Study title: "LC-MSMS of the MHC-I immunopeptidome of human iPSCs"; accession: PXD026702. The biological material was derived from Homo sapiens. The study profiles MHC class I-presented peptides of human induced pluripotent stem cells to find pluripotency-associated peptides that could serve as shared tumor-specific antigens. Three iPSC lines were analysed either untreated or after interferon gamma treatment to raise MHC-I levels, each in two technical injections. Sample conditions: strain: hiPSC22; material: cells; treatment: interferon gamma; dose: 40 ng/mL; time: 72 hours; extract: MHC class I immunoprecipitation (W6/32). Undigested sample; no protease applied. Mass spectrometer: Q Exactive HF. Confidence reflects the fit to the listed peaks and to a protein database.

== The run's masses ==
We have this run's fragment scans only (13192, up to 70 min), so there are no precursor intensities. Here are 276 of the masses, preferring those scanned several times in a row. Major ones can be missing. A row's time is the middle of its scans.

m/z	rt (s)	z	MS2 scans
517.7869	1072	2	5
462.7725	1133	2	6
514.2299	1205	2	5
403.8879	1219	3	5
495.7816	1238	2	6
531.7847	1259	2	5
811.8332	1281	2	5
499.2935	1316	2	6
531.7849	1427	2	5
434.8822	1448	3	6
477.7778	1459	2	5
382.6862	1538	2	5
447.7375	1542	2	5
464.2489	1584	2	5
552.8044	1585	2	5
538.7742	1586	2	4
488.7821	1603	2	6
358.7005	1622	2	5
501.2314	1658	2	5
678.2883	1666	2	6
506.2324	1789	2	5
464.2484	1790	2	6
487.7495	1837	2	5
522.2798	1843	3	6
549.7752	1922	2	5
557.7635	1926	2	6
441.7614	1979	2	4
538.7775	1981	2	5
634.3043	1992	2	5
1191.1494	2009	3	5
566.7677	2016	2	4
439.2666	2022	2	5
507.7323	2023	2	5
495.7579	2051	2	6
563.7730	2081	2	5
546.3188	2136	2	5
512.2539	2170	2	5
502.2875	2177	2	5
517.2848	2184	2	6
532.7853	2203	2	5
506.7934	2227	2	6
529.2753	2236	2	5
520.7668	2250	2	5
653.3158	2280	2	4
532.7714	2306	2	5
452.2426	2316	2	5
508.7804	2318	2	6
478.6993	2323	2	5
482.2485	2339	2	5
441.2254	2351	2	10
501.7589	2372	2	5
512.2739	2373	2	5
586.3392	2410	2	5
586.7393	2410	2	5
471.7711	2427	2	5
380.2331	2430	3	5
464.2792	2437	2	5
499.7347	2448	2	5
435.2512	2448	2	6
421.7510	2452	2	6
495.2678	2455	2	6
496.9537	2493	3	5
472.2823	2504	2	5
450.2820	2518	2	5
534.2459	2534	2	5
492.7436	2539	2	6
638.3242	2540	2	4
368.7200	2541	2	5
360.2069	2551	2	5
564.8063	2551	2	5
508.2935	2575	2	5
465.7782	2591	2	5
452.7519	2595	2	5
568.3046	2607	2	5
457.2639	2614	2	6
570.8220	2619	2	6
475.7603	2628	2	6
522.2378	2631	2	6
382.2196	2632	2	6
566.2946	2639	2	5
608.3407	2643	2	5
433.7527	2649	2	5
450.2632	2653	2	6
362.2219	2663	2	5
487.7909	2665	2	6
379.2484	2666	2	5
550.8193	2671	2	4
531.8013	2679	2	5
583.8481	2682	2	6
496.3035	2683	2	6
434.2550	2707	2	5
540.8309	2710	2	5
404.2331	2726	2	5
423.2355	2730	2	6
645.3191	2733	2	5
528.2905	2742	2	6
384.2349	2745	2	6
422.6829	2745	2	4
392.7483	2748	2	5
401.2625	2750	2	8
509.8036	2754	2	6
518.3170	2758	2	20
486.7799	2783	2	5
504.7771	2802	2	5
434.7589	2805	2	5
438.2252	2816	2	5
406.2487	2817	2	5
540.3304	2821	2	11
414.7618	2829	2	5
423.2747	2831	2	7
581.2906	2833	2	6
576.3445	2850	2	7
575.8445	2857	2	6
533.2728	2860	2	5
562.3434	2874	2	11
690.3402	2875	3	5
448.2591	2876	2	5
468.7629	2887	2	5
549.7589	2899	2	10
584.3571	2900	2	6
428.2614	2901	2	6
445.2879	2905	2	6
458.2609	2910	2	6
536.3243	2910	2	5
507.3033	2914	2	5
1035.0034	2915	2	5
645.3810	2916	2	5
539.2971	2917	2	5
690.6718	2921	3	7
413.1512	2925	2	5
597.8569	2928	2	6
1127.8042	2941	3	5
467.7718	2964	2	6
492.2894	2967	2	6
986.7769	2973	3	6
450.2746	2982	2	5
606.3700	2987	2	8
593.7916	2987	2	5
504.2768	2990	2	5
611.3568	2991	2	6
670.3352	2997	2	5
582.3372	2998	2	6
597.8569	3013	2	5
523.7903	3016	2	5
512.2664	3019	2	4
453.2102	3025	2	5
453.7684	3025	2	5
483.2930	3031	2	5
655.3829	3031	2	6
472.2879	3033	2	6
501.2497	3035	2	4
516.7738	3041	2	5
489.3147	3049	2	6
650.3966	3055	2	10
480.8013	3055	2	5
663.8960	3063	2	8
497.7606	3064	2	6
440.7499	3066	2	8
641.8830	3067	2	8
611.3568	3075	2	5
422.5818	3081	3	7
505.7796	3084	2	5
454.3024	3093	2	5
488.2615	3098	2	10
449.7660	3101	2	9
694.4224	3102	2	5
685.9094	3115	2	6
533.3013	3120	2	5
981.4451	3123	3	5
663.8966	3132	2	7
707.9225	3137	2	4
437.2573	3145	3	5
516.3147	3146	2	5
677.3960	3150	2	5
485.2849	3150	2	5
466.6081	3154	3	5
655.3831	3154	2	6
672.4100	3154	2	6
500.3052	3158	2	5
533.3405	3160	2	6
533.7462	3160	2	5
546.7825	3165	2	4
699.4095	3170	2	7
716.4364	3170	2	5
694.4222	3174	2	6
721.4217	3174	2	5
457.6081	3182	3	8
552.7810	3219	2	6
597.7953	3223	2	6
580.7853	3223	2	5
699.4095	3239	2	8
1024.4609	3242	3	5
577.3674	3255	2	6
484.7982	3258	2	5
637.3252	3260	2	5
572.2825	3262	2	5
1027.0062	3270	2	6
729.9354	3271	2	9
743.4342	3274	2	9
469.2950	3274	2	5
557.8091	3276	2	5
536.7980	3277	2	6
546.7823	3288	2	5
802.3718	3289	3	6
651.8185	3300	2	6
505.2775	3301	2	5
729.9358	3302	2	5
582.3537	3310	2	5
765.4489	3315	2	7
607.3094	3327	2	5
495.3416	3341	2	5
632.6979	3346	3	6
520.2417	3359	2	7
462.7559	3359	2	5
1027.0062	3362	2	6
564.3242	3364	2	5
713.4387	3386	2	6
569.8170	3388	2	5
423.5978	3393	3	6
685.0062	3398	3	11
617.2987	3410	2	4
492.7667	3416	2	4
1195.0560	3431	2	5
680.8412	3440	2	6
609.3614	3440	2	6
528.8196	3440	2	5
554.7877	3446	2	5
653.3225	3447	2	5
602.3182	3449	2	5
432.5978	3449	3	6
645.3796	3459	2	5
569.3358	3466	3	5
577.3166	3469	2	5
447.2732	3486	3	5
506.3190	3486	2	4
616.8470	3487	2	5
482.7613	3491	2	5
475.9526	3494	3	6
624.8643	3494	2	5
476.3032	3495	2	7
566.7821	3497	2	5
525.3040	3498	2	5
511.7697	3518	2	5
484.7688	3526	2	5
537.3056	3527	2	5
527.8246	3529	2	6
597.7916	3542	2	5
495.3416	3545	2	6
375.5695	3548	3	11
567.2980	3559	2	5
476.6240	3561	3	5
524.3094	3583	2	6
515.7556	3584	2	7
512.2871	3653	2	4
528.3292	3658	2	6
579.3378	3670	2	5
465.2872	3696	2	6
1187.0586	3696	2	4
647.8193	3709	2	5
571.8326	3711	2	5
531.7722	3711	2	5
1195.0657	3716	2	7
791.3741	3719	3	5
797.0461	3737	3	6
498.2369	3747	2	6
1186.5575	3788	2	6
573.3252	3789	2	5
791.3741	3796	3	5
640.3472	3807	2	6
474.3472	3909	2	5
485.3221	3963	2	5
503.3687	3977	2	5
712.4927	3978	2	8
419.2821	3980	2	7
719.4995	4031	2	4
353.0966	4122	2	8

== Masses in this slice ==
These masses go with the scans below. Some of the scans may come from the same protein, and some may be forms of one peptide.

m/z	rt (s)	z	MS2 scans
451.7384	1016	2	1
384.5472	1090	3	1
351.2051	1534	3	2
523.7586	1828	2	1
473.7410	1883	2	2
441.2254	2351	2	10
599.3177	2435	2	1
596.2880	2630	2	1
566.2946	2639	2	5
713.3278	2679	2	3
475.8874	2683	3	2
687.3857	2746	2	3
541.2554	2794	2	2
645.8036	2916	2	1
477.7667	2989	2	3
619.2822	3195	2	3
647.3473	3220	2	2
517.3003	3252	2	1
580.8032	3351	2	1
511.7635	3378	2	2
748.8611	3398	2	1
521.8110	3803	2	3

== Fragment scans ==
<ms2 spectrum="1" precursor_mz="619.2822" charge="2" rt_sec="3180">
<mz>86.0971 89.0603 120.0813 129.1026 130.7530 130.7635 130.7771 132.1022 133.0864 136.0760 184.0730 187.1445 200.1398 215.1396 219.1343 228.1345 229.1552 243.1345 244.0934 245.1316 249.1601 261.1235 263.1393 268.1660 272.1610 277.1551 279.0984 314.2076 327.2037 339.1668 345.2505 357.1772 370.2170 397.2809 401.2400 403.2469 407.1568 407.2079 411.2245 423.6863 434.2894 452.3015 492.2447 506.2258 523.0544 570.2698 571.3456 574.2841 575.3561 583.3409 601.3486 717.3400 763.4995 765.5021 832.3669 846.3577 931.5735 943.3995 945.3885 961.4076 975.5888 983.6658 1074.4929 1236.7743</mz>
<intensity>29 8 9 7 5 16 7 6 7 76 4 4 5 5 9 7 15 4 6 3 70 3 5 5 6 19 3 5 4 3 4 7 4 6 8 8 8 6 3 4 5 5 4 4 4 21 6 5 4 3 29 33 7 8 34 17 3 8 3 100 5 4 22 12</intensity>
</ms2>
Identified fragments:
961.4076	y(7)
136.0760	Imm-Y
249.1601	a(2)
832.3669	y(6)
717.3400	y(5)
86.0971	Imm-L/I
1074.4929	y(8)
570.2698	y(4)
277.1551	b(2)
120.0813	Imm-F
943.3995	y(7)-H2O
407.2079	y(3)
215.1396	internal LE-CO
243.1345	internal LE
Proposed peptide: YLEDFYTRM
Certainty: confident
Not ruled out: n/a

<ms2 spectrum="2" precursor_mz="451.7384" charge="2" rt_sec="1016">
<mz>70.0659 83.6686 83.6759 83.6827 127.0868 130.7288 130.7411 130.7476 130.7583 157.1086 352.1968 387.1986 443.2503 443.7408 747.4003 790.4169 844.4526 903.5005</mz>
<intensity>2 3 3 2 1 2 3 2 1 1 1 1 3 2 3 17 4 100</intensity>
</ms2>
Identified fragments: none
Proposed peptide: no confident match

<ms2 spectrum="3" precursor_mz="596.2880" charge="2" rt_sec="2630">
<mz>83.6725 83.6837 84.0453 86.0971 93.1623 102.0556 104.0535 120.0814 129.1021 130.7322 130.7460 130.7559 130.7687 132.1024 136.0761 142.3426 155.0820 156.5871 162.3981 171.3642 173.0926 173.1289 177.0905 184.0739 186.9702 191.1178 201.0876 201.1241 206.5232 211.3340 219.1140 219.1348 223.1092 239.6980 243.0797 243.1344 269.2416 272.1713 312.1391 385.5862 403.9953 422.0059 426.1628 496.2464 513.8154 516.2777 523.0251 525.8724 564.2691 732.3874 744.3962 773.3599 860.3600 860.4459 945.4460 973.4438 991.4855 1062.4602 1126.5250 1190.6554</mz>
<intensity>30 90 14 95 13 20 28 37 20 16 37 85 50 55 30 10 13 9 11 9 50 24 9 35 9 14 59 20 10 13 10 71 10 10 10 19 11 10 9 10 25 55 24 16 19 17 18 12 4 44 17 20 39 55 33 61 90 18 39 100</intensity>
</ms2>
Identified fragments:
86.0971	Imm-L/I
991.4855	y(8)
219.1348	y(2)
973.4438	b(8)
201.0876	b(2)
860.4459	y(7)
132.1024	y(1)
173.0926	a(2)
732.3874	y(6)
860.3600	b(7)
945.4460	a(8)
104.0535	Imm-M
102.0556	Imm-E
201.1241	y(2)-H2O
496.2464	y(8)^2
84.0453	Imm-E-H2O
Proposed peptide: AEMQDRELSL
Certainty: confident
Not ruled out: n/a

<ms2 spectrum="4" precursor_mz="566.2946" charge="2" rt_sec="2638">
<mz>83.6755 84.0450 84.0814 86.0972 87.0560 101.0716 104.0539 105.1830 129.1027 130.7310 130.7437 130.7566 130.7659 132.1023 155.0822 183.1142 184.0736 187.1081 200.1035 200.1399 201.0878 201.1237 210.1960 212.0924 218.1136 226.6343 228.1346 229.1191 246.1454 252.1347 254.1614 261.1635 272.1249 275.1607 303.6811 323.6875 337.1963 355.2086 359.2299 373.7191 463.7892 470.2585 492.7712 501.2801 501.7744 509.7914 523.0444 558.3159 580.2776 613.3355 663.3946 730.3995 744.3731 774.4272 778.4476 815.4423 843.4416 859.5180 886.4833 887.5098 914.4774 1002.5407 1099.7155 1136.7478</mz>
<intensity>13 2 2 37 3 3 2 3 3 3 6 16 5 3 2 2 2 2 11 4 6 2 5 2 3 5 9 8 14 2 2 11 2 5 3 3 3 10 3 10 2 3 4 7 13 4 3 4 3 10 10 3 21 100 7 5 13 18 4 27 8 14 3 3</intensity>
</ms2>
Identified fragments:
774.4272	y(6)
86.0972	Imm-L/I
887.5098	y(7)
246.1454	y(2)
1002.5407	y(8)
501.7744	y(8)^2
613.3355	b(5)
228.1346	y(2)-H2O
229.1191	y(2)-NH3
492.7712	y(8)-H2O^2
87.0560	Imm-N
359.2299	y(3)
132.1023	y(1)
84.0450	Imm-E-H2O
Proposed peptide: EDIVRC(cam)LNL
Certainty: confident
Not ruled out: n/a

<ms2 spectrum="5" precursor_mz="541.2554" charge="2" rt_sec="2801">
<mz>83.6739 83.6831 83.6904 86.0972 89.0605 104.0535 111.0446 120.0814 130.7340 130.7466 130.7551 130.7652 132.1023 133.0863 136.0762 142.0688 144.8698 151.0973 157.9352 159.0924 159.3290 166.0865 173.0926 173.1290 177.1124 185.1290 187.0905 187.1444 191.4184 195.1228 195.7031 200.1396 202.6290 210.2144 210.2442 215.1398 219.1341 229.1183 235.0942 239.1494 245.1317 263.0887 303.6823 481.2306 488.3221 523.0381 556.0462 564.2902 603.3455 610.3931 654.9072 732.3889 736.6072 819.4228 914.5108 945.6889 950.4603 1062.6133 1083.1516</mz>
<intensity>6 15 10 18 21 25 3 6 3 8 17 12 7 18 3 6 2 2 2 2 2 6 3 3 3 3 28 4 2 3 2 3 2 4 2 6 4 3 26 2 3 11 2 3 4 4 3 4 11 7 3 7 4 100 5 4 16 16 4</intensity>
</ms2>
Identified fragments:
819.4228	y(7)
235.0942	a(2)
104.0535	Imm-M
86.0972	Imm-L/I
950.4603	y(8)
263.0887	b(2)
603.3455	y(5)
732.3889	y(6)
132.1023	y(1)
219.1341	y(2)
488.3221	y(4)
Proposed peptide: MMSEDRISL
Certainty: confident
Not ruled out: n/a

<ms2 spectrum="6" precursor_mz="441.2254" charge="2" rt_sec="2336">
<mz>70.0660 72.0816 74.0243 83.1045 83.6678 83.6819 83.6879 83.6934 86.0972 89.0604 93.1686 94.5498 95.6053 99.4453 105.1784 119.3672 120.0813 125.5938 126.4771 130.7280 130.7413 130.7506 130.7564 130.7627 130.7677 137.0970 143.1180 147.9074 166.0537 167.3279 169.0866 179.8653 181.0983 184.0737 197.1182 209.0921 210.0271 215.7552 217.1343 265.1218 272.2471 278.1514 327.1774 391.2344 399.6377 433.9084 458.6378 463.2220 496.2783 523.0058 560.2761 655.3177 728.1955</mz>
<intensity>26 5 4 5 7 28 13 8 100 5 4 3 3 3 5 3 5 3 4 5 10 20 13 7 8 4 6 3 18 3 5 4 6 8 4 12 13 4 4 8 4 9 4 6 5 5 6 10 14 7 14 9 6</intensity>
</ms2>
Identified fragments:
86.0972	Imm-L/I
70.0660	Imm-P
166.0537	y(1)
560.2761	y(5)
496.2783	y(5)-CH4SO
209.0921	b(2)
463.2220	y(4)
265.1218	y(2)
181.0983	a(2)
72.0816	Imm-V
Proposed peptide: (pyro)-QPLPPTVM(ox)
Certainty: confident
Not ruled out: n/a

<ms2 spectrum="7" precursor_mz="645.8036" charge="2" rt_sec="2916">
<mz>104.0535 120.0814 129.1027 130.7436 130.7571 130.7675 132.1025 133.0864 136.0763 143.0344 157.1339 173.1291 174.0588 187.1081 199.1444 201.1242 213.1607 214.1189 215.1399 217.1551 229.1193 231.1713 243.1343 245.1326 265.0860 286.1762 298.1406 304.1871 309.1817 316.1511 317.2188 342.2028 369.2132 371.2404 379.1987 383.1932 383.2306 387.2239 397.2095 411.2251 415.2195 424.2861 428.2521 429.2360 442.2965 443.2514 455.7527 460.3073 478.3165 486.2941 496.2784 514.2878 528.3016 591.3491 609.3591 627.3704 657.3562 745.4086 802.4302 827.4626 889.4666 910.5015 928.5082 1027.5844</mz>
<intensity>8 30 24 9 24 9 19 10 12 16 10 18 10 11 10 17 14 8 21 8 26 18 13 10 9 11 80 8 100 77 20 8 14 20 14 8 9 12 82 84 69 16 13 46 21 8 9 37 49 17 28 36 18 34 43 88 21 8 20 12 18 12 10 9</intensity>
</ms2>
Identified fragments:
657.3562	y(6)-NH3
802.4302	y(8)
317.2188	y(3)
132.1025	y(1)
889.4666	y(9)
174.0588	b(1)
745.4086	y(7)
104.0535	Imm-M
Proposed peptide: (ac)-MNNSGADEIGKL
Certainty: fairly confident
Not ruled out: n/a

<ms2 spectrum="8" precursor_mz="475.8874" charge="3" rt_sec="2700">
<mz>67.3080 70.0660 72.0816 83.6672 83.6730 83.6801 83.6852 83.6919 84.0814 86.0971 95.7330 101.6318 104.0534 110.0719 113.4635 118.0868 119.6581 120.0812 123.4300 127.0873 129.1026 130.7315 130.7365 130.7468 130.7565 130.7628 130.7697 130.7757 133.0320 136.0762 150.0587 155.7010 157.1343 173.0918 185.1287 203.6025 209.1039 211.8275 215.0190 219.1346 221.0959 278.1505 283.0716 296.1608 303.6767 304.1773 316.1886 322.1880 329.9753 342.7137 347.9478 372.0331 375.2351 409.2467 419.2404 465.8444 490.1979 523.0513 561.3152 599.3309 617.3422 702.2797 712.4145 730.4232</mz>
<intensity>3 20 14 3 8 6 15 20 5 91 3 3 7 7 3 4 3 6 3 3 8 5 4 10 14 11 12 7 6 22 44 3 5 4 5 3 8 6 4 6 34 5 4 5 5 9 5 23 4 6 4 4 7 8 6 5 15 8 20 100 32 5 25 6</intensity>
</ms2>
Identified fragments:
136.0762	Imm-Y
70.0660	Imm-P
561.3152	y(4)
490.1979	b(4)
72.0816	Imm-V
375.2351	y(3)
104.0534	Imm-M
219.1346	y(2)
702.2797	b(6)
84.0814	Imm-K-NH3
118.0868	y(1)
Proposed peptide: KMDDPDYWRTV
Certainty: confident
Not ruled out: n/a
Likely interfering peptide: HAIPPTLAM/2 at m/z 475.76, with y(1) 150.0587, b(2) 209.1039, y(2) 221.0959, b(3) 322.1880, b(4) 419.2404, b(6) 617.3422, b(7) 730.4232

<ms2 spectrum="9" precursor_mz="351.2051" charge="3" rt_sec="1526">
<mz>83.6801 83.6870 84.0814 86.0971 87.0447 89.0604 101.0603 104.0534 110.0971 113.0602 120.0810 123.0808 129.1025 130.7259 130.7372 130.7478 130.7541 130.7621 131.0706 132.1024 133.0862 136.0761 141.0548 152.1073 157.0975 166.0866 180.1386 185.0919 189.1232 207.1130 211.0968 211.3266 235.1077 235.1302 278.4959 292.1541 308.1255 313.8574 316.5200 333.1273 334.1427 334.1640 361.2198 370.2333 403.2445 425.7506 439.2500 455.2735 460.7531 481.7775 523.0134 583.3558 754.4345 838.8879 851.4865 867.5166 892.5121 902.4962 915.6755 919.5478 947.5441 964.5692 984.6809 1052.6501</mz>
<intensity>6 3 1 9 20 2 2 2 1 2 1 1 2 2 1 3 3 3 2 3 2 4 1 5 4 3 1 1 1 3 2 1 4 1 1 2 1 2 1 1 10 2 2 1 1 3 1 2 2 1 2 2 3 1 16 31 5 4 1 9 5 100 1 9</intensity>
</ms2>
Identified fragments:
964.5692	y(8)
867.5166	y(7)
86.0971	Imm-L/I
947.5441	y(8)-NH3
902.4962	b(8)-H2O
157.0975	a(2)
425.7506	y(7)-NH3^2
132.1024	y(1)
583.3558	y(5)
460.7531	b(8)^2
185.0919	b(2)
370.2333	y(6)^2
235.1302	b(4)^2
Proposed peptide: SPQRPRPTL
Certainty: fairly confident
Not ruled out: n/a

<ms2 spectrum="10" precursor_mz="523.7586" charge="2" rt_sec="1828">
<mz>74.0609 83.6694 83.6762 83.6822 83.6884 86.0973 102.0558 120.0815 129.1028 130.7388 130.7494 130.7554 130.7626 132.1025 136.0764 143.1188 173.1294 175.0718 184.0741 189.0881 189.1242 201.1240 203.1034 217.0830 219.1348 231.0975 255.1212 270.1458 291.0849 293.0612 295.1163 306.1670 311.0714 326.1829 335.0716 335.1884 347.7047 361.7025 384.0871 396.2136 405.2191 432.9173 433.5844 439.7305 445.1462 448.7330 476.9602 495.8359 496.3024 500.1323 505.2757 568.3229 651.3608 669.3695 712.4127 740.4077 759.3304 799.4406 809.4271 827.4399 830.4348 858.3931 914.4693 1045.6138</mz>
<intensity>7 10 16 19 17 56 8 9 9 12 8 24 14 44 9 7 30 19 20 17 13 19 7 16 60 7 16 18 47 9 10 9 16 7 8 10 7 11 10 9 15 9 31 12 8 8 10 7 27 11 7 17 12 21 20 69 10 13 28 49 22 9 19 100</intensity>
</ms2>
Identified fragments:
86.0973	Imm-L/I
132.1025	y(1)
830.4348	y(7)
189.0881	a(2)
217.0830	b(2)
189.1242	y(2)
759.3304	b(6)
858.3931	b(7)
102.0558	Imm-E
Proposed peptide: SEEERQVGL
Certainty: fairly confident
Not ruled out: n/a

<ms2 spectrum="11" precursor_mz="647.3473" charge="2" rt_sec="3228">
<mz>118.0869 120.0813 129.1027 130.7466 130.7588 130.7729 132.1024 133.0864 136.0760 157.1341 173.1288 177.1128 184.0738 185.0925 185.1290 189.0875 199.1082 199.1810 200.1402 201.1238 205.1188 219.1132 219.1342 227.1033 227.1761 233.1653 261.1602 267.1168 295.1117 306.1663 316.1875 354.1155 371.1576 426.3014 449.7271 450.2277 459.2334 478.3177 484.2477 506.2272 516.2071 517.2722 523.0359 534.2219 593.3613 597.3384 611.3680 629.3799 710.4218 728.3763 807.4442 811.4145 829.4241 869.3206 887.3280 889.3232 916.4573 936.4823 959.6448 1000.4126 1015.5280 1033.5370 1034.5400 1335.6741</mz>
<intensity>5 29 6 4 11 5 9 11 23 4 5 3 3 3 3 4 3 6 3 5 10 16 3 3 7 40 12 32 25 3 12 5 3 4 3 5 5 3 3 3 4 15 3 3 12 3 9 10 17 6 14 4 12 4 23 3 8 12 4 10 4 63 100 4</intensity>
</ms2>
Identified fragments:
1033.5370	y(9)
233.1653	a(2)
120.0813	Imm-F
517.2722	y(9)^2
807.4442	y(7)
936.4823	y(8)
261.1602	b(2)
205.1188	y(2)
728.3763	internal PETRIM
118.0869	y(1)
1015.5280	y(9)-H2O
597.3384	internal PETRI
306.1663	y(3)
Proposed peptide: FLPETRIMTSV
Certainty: confident
Not ruled out: n/a

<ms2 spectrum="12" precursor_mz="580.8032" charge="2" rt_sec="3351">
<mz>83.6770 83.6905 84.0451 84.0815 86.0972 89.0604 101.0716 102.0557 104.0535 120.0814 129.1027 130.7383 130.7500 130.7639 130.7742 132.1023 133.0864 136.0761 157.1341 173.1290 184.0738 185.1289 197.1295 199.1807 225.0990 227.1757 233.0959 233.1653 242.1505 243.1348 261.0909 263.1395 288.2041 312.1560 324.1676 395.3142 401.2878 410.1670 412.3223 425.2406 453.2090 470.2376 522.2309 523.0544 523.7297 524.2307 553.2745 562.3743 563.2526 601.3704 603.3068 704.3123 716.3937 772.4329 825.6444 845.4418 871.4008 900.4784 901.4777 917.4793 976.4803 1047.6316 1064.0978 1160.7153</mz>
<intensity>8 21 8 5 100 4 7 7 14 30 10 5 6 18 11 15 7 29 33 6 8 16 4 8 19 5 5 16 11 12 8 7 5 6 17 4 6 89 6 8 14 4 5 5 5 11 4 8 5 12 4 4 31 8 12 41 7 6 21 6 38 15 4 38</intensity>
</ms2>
Identified fragments:
86.0972	Imm-L/I
845.4418	y(7)
976.4803	y(8)
157.1341	a(2)
716.3937	y(6)
185.1289	b(2)
132.1023	y(1)
104.0535	Imm-M
601.3704	y(5)
84.0451	Imm-E-H2O
102.0557	Imm-E
401.2878	y(3)
288.2041	y(2)
Proposed peptide: ALMEDAEIRL
Certainty: confident
Not ruled out: n/a

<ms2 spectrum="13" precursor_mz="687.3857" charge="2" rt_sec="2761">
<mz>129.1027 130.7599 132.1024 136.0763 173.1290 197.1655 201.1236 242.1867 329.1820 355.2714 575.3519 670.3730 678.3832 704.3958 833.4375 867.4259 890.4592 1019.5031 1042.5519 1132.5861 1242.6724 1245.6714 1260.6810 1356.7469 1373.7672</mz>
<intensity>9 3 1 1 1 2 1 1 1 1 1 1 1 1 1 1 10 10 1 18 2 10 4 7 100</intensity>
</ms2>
Identified fragments:
1373.7672	precursor
1132.5861	y(10)
890.4592	y(8)
1019.5031	y(9)
1245.6714	y(11)
1242.6724	b(11)
201.1236	y(2)-H2O
1042.5519	b(9)
575.3519	y(5)
678.3832	precursor-H2O^2
704.3958	y(6)
833.4375	y(7)
355.2714	b(3)
242.1867	b(2)
670.3730	b(6)
132.1024	y(1)
Proposed peptide: KLLEGEESRISL
Certainty: confident
Not ruled out: n/a

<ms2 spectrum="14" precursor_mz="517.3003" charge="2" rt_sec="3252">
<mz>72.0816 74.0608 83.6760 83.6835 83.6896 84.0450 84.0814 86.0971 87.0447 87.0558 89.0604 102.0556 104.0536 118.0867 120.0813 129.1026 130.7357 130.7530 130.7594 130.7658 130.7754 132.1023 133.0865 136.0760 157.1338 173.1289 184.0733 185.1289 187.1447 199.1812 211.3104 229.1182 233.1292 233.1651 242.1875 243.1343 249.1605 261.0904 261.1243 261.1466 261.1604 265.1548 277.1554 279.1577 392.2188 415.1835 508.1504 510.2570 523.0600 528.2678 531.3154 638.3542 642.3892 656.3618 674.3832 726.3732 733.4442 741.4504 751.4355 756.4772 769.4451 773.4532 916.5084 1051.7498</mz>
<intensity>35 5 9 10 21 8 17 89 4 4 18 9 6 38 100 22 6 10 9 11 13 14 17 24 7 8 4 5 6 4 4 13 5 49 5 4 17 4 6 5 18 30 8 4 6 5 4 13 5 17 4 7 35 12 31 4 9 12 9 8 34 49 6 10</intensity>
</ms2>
Identified fragments:
120.0813	Imm-F
86.0971	Imm-L/I
233.1651	internal LF-CO
118.0867	y(1)
72.0816	Imm-V
769.4451	b(7)
265.1548	y(2)
261.1604	internal LF
528.2678	b(5)
84.0814	Imm-K-NH3
229.1182	b(2)
510.2570	b(5)-H2O
656.3618	b(6)
741.4504	a(7)
751.4355	b(7)-H2O
638.3542	b(6)-H2O
157.1338	internal AI-CO
916.5084	b(8)
242.1875	internal IK
415.1835	b(4)
185.1289	internal AI
Proposed peptide: DLDAIKLFV
Certainty: fairly confident
Not ruled out: n/a

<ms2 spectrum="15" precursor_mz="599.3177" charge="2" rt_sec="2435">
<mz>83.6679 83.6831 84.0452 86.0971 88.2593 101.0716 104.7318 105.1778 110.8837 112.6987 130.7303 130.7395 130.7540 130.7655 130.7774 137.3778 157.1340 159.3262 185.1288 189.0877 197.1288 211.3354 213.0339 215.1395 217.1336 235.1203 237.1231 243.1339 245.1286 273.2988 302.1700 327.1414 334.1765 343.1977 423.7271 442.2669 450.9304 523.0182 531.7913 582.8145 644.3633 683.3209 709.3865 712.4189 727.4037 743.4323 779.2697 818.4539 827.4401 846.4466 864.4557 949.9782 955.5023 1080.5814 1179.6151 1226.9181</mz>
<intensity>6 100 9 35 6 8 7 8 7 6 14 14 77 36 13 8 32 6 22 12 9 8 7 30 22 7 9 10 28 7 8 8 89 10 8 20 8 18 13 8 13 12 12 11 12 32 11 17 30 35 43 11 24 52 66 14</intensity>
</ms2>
Identified fragments:
334.1765	y(3)
864.4557	b(7)
846.4466	b(7)-H2O
86.0971	Imm-L/I
215.1395	a(2)
827.4401	y(7)
955.5023	y(8)
727.4037	b(6)
709.3865	b(6)-H2O
712.4189	y(6)
343.1977	a(3)
243.1339	b(2)
84.0452	Imm-E-H2O
237.1231	y(2)
101.0716	Imm-Q
423.7271	b(7)-H2O^2
Proposed peptide: ELQDKIHPFA
Certainty: confident
Not ruled out: n/a

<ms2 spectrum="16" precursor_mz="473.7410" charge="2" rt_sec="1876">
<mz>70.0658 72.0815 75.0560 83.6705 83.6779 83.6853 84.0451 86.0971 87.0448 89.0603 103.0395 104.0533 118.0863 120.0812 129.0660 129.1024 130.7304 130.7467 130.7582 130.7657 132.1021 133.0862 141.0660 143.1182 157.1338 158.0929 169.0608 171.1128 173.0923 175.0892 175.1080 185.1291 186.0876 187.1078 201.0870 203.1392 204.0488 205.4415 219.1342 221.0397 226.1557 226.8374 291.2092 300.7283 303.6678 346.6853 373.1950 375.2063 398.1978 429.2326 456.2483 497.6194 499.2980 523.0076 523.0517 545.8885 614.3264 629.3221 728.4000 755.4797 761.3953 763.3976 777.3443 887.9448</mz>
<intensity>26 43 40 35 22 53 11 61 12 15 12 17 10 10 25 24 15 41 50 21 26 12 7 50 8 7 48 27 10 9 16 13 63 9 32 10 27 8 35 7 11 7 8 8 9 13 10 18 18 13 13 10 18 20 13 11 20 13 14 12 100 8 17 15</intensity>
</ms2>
Identified fragments:
761.3953	y(7)
186.0876	b(2)
169.0608	b(2)-NH3
72.0815	Imm-V
70.0658	Imm-P
614.3264	y(6)
499.2980	y(5)
175.1080	y(2)
84.0451	Imm-Q-NH3
118.0863	y(1)
120.0812	Imm-F
158.0929	a(2)
Proposed peptide: GQFDRPAGV
Certainty: confident
Not ruled out: n/a

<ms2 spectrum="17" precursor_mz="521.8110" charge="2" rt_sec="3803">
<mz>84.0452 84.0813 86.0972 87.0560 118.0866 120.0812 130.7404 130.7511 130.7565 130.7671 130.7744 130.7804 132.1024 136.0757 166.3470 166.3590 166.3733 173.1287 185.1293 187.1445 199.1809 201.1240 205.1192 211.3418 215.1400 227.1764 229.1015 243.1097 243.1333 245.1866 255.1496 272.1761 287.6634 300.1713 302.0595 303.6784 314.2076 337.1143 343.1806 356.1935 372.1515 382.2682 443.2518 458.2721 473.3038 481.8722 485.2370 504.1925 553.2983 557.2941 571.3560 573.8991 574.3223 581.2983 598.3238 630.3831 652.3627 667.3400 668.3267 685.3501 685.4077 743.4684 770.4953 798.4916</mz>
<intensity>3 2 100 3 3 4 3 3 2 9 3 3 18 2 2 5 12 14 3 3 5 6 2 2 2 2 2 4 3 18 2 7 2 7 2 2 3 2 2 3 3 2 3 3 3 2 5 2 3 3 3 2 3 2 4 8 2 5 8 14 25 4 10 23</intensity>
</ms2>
Identified fragments:
86.0972	Imm-L/I
132.1024	y(1)
245.1866	y(2)
685.3501	b(6)
173.1287	a(2)
668.3267	b(6)-NH3
201.1240	b(2)
667.3400	b(6)-H2O
485.2370	internal IENQ
243.1097	internal NQ
314.2076	b(3)
372.1515	internal ENQ
557.2941	b(5)
243.1333	internal IE
356.1935	internal NQI
443.2518	b(4)
87.0560	Imm-N
84.0452	Imm-E-H2O
227.1764	y(2)-H2O
215.1400	internal IE-CO
Proposed peptide: SLIENQILL
Certainty: confident
Not ruled out: n/a

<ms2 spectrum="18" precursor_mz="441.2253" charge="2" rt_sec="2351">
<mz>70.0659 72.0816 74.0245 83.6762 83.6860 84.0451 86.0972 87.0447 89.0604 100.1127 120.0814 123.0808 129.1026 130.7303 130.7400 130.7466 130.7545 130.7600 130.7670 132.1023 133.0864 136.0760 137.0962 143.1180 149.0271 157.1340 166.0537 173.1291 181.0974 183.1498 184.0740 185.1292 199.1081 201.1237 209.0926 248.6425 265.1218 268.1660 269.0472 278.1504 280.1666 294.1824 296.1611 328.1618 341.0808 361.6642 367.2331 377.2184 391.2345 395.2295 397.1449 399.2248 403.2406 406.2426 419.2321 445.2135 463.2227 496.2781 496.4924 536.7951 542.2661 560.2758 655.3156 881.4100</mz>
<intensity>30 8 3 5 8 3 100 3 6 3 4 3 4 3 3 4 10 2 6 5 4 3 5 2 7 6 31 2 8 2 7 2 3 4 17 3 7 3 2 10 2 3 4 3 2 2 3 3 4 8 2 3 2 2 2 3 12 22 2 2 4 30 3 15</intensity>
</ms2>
The same precursor as scan 6 and at about the same time. The peaks in common include scan 6's b(2), y(1), y(2), y(4) and y(5).
Identified fragments:
86.0972	Imm-L/I
166.0537	y(1)
70.0659	Imm-P
560.2758	y(5)
496.2781	y(5)-CH4SO
209.0926	b(2)
463.2227	y(4)
278.1504	internal PPT-H2O
72.0816	Imm-V
181.0974	a(2)
395.2295	internal PPTV
265.1218	y(2)
542.2661	y(5)-H2O
391.2345	a(4)
296.1611	internal PPT
201.1237	y(2)-CH4SO
199.1081	internal PT
294.1824	a(3)
399.2248	y(4)-CH4SO
445.2135	y(4)-H2O
84.0451	a(1)
419.2321	b(4)
Proposed peptide: (pyro)-QPLPPTVM(ox)
Certainty: confident
Not ruled out: n/a

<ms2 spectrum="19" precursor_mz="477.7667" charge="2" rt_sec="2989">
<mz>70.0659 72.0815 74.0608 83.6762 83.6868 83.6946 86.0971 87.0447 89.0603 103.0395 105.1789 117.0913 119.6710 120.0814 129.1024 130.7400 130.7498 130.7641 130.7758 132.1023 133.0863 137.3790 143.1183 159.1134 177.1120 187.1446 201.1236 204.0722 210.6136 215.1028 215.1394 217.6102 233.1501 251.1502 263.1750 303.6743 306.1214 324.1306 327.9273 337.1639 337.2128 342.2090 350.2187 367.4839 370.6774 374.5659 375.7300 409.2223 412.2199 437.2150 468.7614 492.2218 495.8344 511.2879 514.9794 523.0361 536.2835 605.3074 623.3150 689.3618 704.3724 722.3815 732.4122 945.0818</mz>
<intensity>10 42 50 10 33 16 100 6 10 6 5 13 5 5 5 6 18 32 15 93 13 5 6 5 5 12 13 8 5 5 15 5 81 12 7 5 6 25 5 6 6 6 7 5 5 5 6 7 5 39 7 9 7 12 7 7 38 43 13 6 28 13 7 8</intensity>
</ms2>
Identified fragments:
86.0971	Imm-L/I
132.1023	y(1)
233.1501	y(2)
74.0608	Imm-T
605.3074	b(6)-H2O
72.0815	Imm-V
437.2150	b(4)
536.2835	b(5)
704.3724	b(7)-H2O
324.1306	b(3)
215.1394	y(2)-H2O
201.1236	internal VT
623.3150	b(6)
722.3815	b(7)
251.1502	internal HL
468.7614	precursor-H2O^2
350.2187	internal HLV
409.2223	a(4)
375.7300	y(7)-H2O^2
306.1214	b(3)-H2O
412.2199	b(8)^2
Proposed peptide: GEHLVSVTL
Certainty: confident
Not ruled out: n/a

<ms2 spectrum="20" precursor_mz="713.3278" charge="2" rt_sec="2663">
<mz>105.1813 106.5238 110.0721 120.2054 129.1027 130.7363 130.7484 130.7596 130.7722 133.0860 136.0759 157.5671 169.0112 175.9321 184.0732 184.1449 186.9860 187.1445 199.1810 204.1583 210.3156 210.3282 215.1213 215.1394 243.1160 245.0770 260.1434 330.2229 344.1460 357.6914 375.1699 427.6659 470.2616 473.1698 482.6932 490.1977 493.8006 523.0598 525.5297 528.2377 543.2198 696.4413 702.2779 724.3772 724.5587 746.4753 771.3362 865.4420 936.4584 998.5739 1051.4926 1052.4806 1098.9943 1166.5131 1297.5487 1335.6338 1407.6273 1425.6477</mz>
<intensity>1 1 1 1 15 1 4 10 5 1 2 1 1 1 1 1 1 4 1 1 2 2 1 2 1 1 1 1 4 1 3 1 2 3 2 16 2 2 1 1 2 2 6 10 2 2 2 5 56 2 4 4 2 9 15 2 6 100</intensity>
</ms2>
Identified fragments:
1425.6477	precursor
936.4584	y(7)
490.1977	b(4)
1297.5487	y(10)
724.3772	y(5)
1166.5131	y(9)
702.2779	b(6)
1051.4926	y(8)
375.1699	b(3)
473.1698	b(4)-NH3
136.0759	Imm-Y
260.1434	b(2)
243.1160	b(2)-NH3
Proposed peptide: KMDDPDYWRTV
Certainty: confident
Not ruled out: n/a

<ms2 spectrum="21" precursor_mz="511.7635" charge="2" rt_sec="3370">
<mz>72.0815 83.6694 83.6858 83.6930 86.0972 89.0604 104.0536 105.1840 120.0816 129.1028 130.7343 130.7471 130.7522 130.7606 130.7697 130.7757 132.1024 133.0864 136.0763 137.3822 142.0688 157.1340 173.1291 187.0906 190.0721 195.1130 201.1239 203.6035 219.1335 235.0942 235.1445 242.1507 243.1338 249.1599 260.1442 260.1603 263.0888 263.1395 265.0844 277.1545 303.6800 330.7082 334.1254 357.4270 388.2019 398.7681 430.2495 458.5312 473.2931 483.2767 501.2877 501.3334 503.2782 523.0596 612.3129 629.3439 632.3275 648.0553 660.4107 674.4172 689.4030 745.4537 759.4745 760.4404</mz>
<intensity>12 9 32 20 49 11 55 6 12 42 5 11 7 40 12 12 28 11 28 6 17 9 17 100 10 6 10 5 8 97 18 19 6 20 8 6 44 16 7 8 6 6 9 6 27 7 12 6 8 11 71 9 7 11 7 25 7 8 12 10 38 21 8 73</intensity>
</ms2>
Identified fragments:
235.0942	a(2)
760.4404	y(7)
501.2877	internal MKIQ
104.0536	Imm-M
86.0972	Imm-L/I
263.0888	b(2)
689.4030	y(6)
132.1024	y(1)
388.2019	internal AGMK
242.1507	y(2)-H2O
430.2495	internal GMKI
501.3334	y(4)
334.1254	b(3)
243.1338	y(2)-NH3
260.1603	y(2)
Proposed peptide: MMAGMKIQL
Certainty: confident
Not ruled out: n/a

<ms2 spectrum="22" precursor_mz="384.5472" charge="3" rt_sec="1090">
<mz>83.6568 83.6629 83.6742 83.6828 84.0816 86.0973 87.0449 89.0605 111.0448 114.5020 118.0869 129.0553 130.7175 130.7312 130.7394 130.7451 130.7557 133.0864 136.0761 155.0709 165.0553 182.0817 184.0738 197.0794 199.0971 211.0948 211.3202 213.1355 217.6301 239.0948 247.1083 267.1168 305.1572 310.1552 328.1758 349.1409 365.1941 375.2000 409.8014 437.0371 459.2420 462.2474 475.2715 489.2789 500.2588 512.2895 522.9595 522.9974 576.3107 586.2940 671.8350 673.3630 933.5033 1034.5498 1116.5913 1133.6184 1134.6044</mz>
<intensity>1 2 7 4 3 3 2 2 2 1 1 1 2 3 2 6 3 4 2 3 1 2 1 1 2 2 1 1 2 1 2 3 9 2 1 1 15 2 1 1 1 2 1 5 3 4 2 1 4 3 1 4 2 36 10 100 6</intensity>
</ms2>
Identified fragments:
1034.5498	b(9)
365.1941	b(3)-NH3
489.2789	y(4)
576.3107	y(5)
673.3630	y(6)
512.2895	y(9)^2
933.5033	b(8)
462.2474	b(4)-NH3
118.0869	y(1)
Proposed peptide: QPRPPSNRTV
Certainty: confident
Not ruled out: n/a

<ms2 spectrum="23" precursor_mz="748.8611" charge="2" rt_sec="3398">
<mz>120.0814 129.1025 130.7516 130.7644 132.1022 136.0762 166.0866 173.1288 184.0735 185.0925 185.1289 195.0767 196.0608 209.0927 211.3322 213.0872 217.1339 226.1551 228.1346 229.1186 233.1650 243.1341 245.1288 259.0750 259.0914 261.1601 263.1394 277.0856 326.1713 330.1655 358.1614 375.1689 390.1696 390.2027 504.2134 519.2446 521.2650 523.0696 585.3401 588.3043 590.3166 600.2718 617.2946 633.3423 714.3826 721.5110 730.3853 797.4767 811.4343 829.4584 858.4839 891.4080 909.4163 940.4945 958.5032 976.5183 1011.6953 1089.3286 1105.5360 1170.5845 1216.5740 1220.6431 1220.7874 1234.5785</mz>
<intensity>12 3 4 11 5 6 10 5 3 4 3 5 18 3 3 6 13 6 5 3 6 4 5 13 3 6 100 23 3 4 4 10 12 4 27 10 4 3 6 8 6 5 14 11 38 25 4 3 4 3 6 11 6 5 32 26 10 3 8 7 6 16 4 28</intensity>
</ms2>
Identified fragments:
263.1394	y(2)
714.3826	internal PKYPVE
958.5032	y(8)-H2O
1234.5785	b(10)
976.5183	y(8)
277.0856	b(2)
1220.6431	y(10)
259.0750	b(2)-H2O
120.0814	Imm-F
633.3423	internal PFPKY
891.4080	b(7)-H2O
166.0866	y(1)
1105.5360	b(9)
588.3043	y(5)
1170.5845	b(10)-CH4SO
909.4163	b(7)
1216.5740	b(10)-H2O
585.3401	internal PKYPV
213.0872	b(2)-CH4SO
136.0762	Imm-Y
226.1551	internal PK
245.1288	y(2)-H2O
229.1186	internal VE
326.1713	internal PVE
Proposed peptide: EM(ox)PFPKYPVEPF
Certainty: confident
Not ruled out: n/a

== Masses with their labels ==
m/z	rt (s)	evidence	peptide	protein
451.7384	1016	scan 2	unknown	-
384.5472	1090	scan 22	QPRPPSNRTV	TRIM24
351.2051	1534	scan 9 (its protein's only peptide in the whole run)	SPQRPRPTL	MAP2K7 (rests on one peptide)
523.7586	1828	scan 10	SEEERQVGL	BOP1
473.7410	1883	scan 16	GQFDRPAGV	TRIM71
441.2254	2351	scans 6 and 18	(pyro)-QPLPPTVM(ox)	CSN2 of Bos taurus, a contaminant
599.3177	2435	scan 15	ELQDKIHPFA	CSN2 of Bos taurus, a contaminant
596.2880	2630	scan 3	AEMQDRELSL	ZIC2
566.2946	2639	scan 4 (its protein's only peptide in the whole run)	EDIVRC(cam)LNL	WRN (rests on one peptide)
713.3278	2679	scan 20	KMDDPDYWRTV	BOP1
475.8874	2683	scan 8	KMDDPDYWRTV	BOP1
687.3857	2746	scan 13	KLLEGEESRISL	VIM
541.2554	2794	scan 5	MMSEDRISL	GFPT2
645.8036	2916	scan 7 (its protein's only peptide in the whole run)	(ac)-MNNSGADEIGKL	DAZAP1 (rests on one peptide)
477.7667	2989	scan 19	GEHLVSVTL	TRIM71
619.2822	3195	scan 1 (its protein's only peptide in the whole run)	YLEDFYTRM	PIPOX (rests on one peptide)
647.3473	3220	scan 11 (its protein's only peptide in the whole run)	FLPETRIMTSV	ECD (rests on one peptide)
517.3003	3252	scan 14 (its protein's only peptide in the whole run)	DLDAIKLFV	CELF5 (rests on one peptide)
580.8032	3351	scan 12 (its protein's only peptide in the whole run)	ALMEDAEIRL	EFR3B (rests on one peptide)
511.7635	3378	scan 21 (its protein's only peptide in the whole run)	MMAGMKIQL	NTS (rests on one peptide)
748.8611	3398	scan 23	EM(ox)PFPKYPVEPF	CSN2 of Bos taurus, a contaminant
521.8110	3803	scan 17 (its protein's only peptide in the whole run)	SLIENQILL	WWC2 (rests on one peptide)

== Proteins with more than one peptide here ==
- Scans 6, 15, 18 and 23: 3 peptides of Beta-casein (CSN2, P02666, Bos taurus), a common contaminant. These scans cover residues 59-68, 123-134 and 164-171 of its 224 residues.
- Scans 8, 10 and 20: 2 peptides of Ribosome biogenesis protein BOP1 (BOP1, Q14137). These scans cover residues 175-185 and 519-527 of its 746 residues.
- Scans 16 and 19: 2 peptides of E3 ubiquitin-protein ligase TRIM71 (TRIM71, Q2Q1W2). These scans cover residues 558-566 and 651-659 of its 868 residues.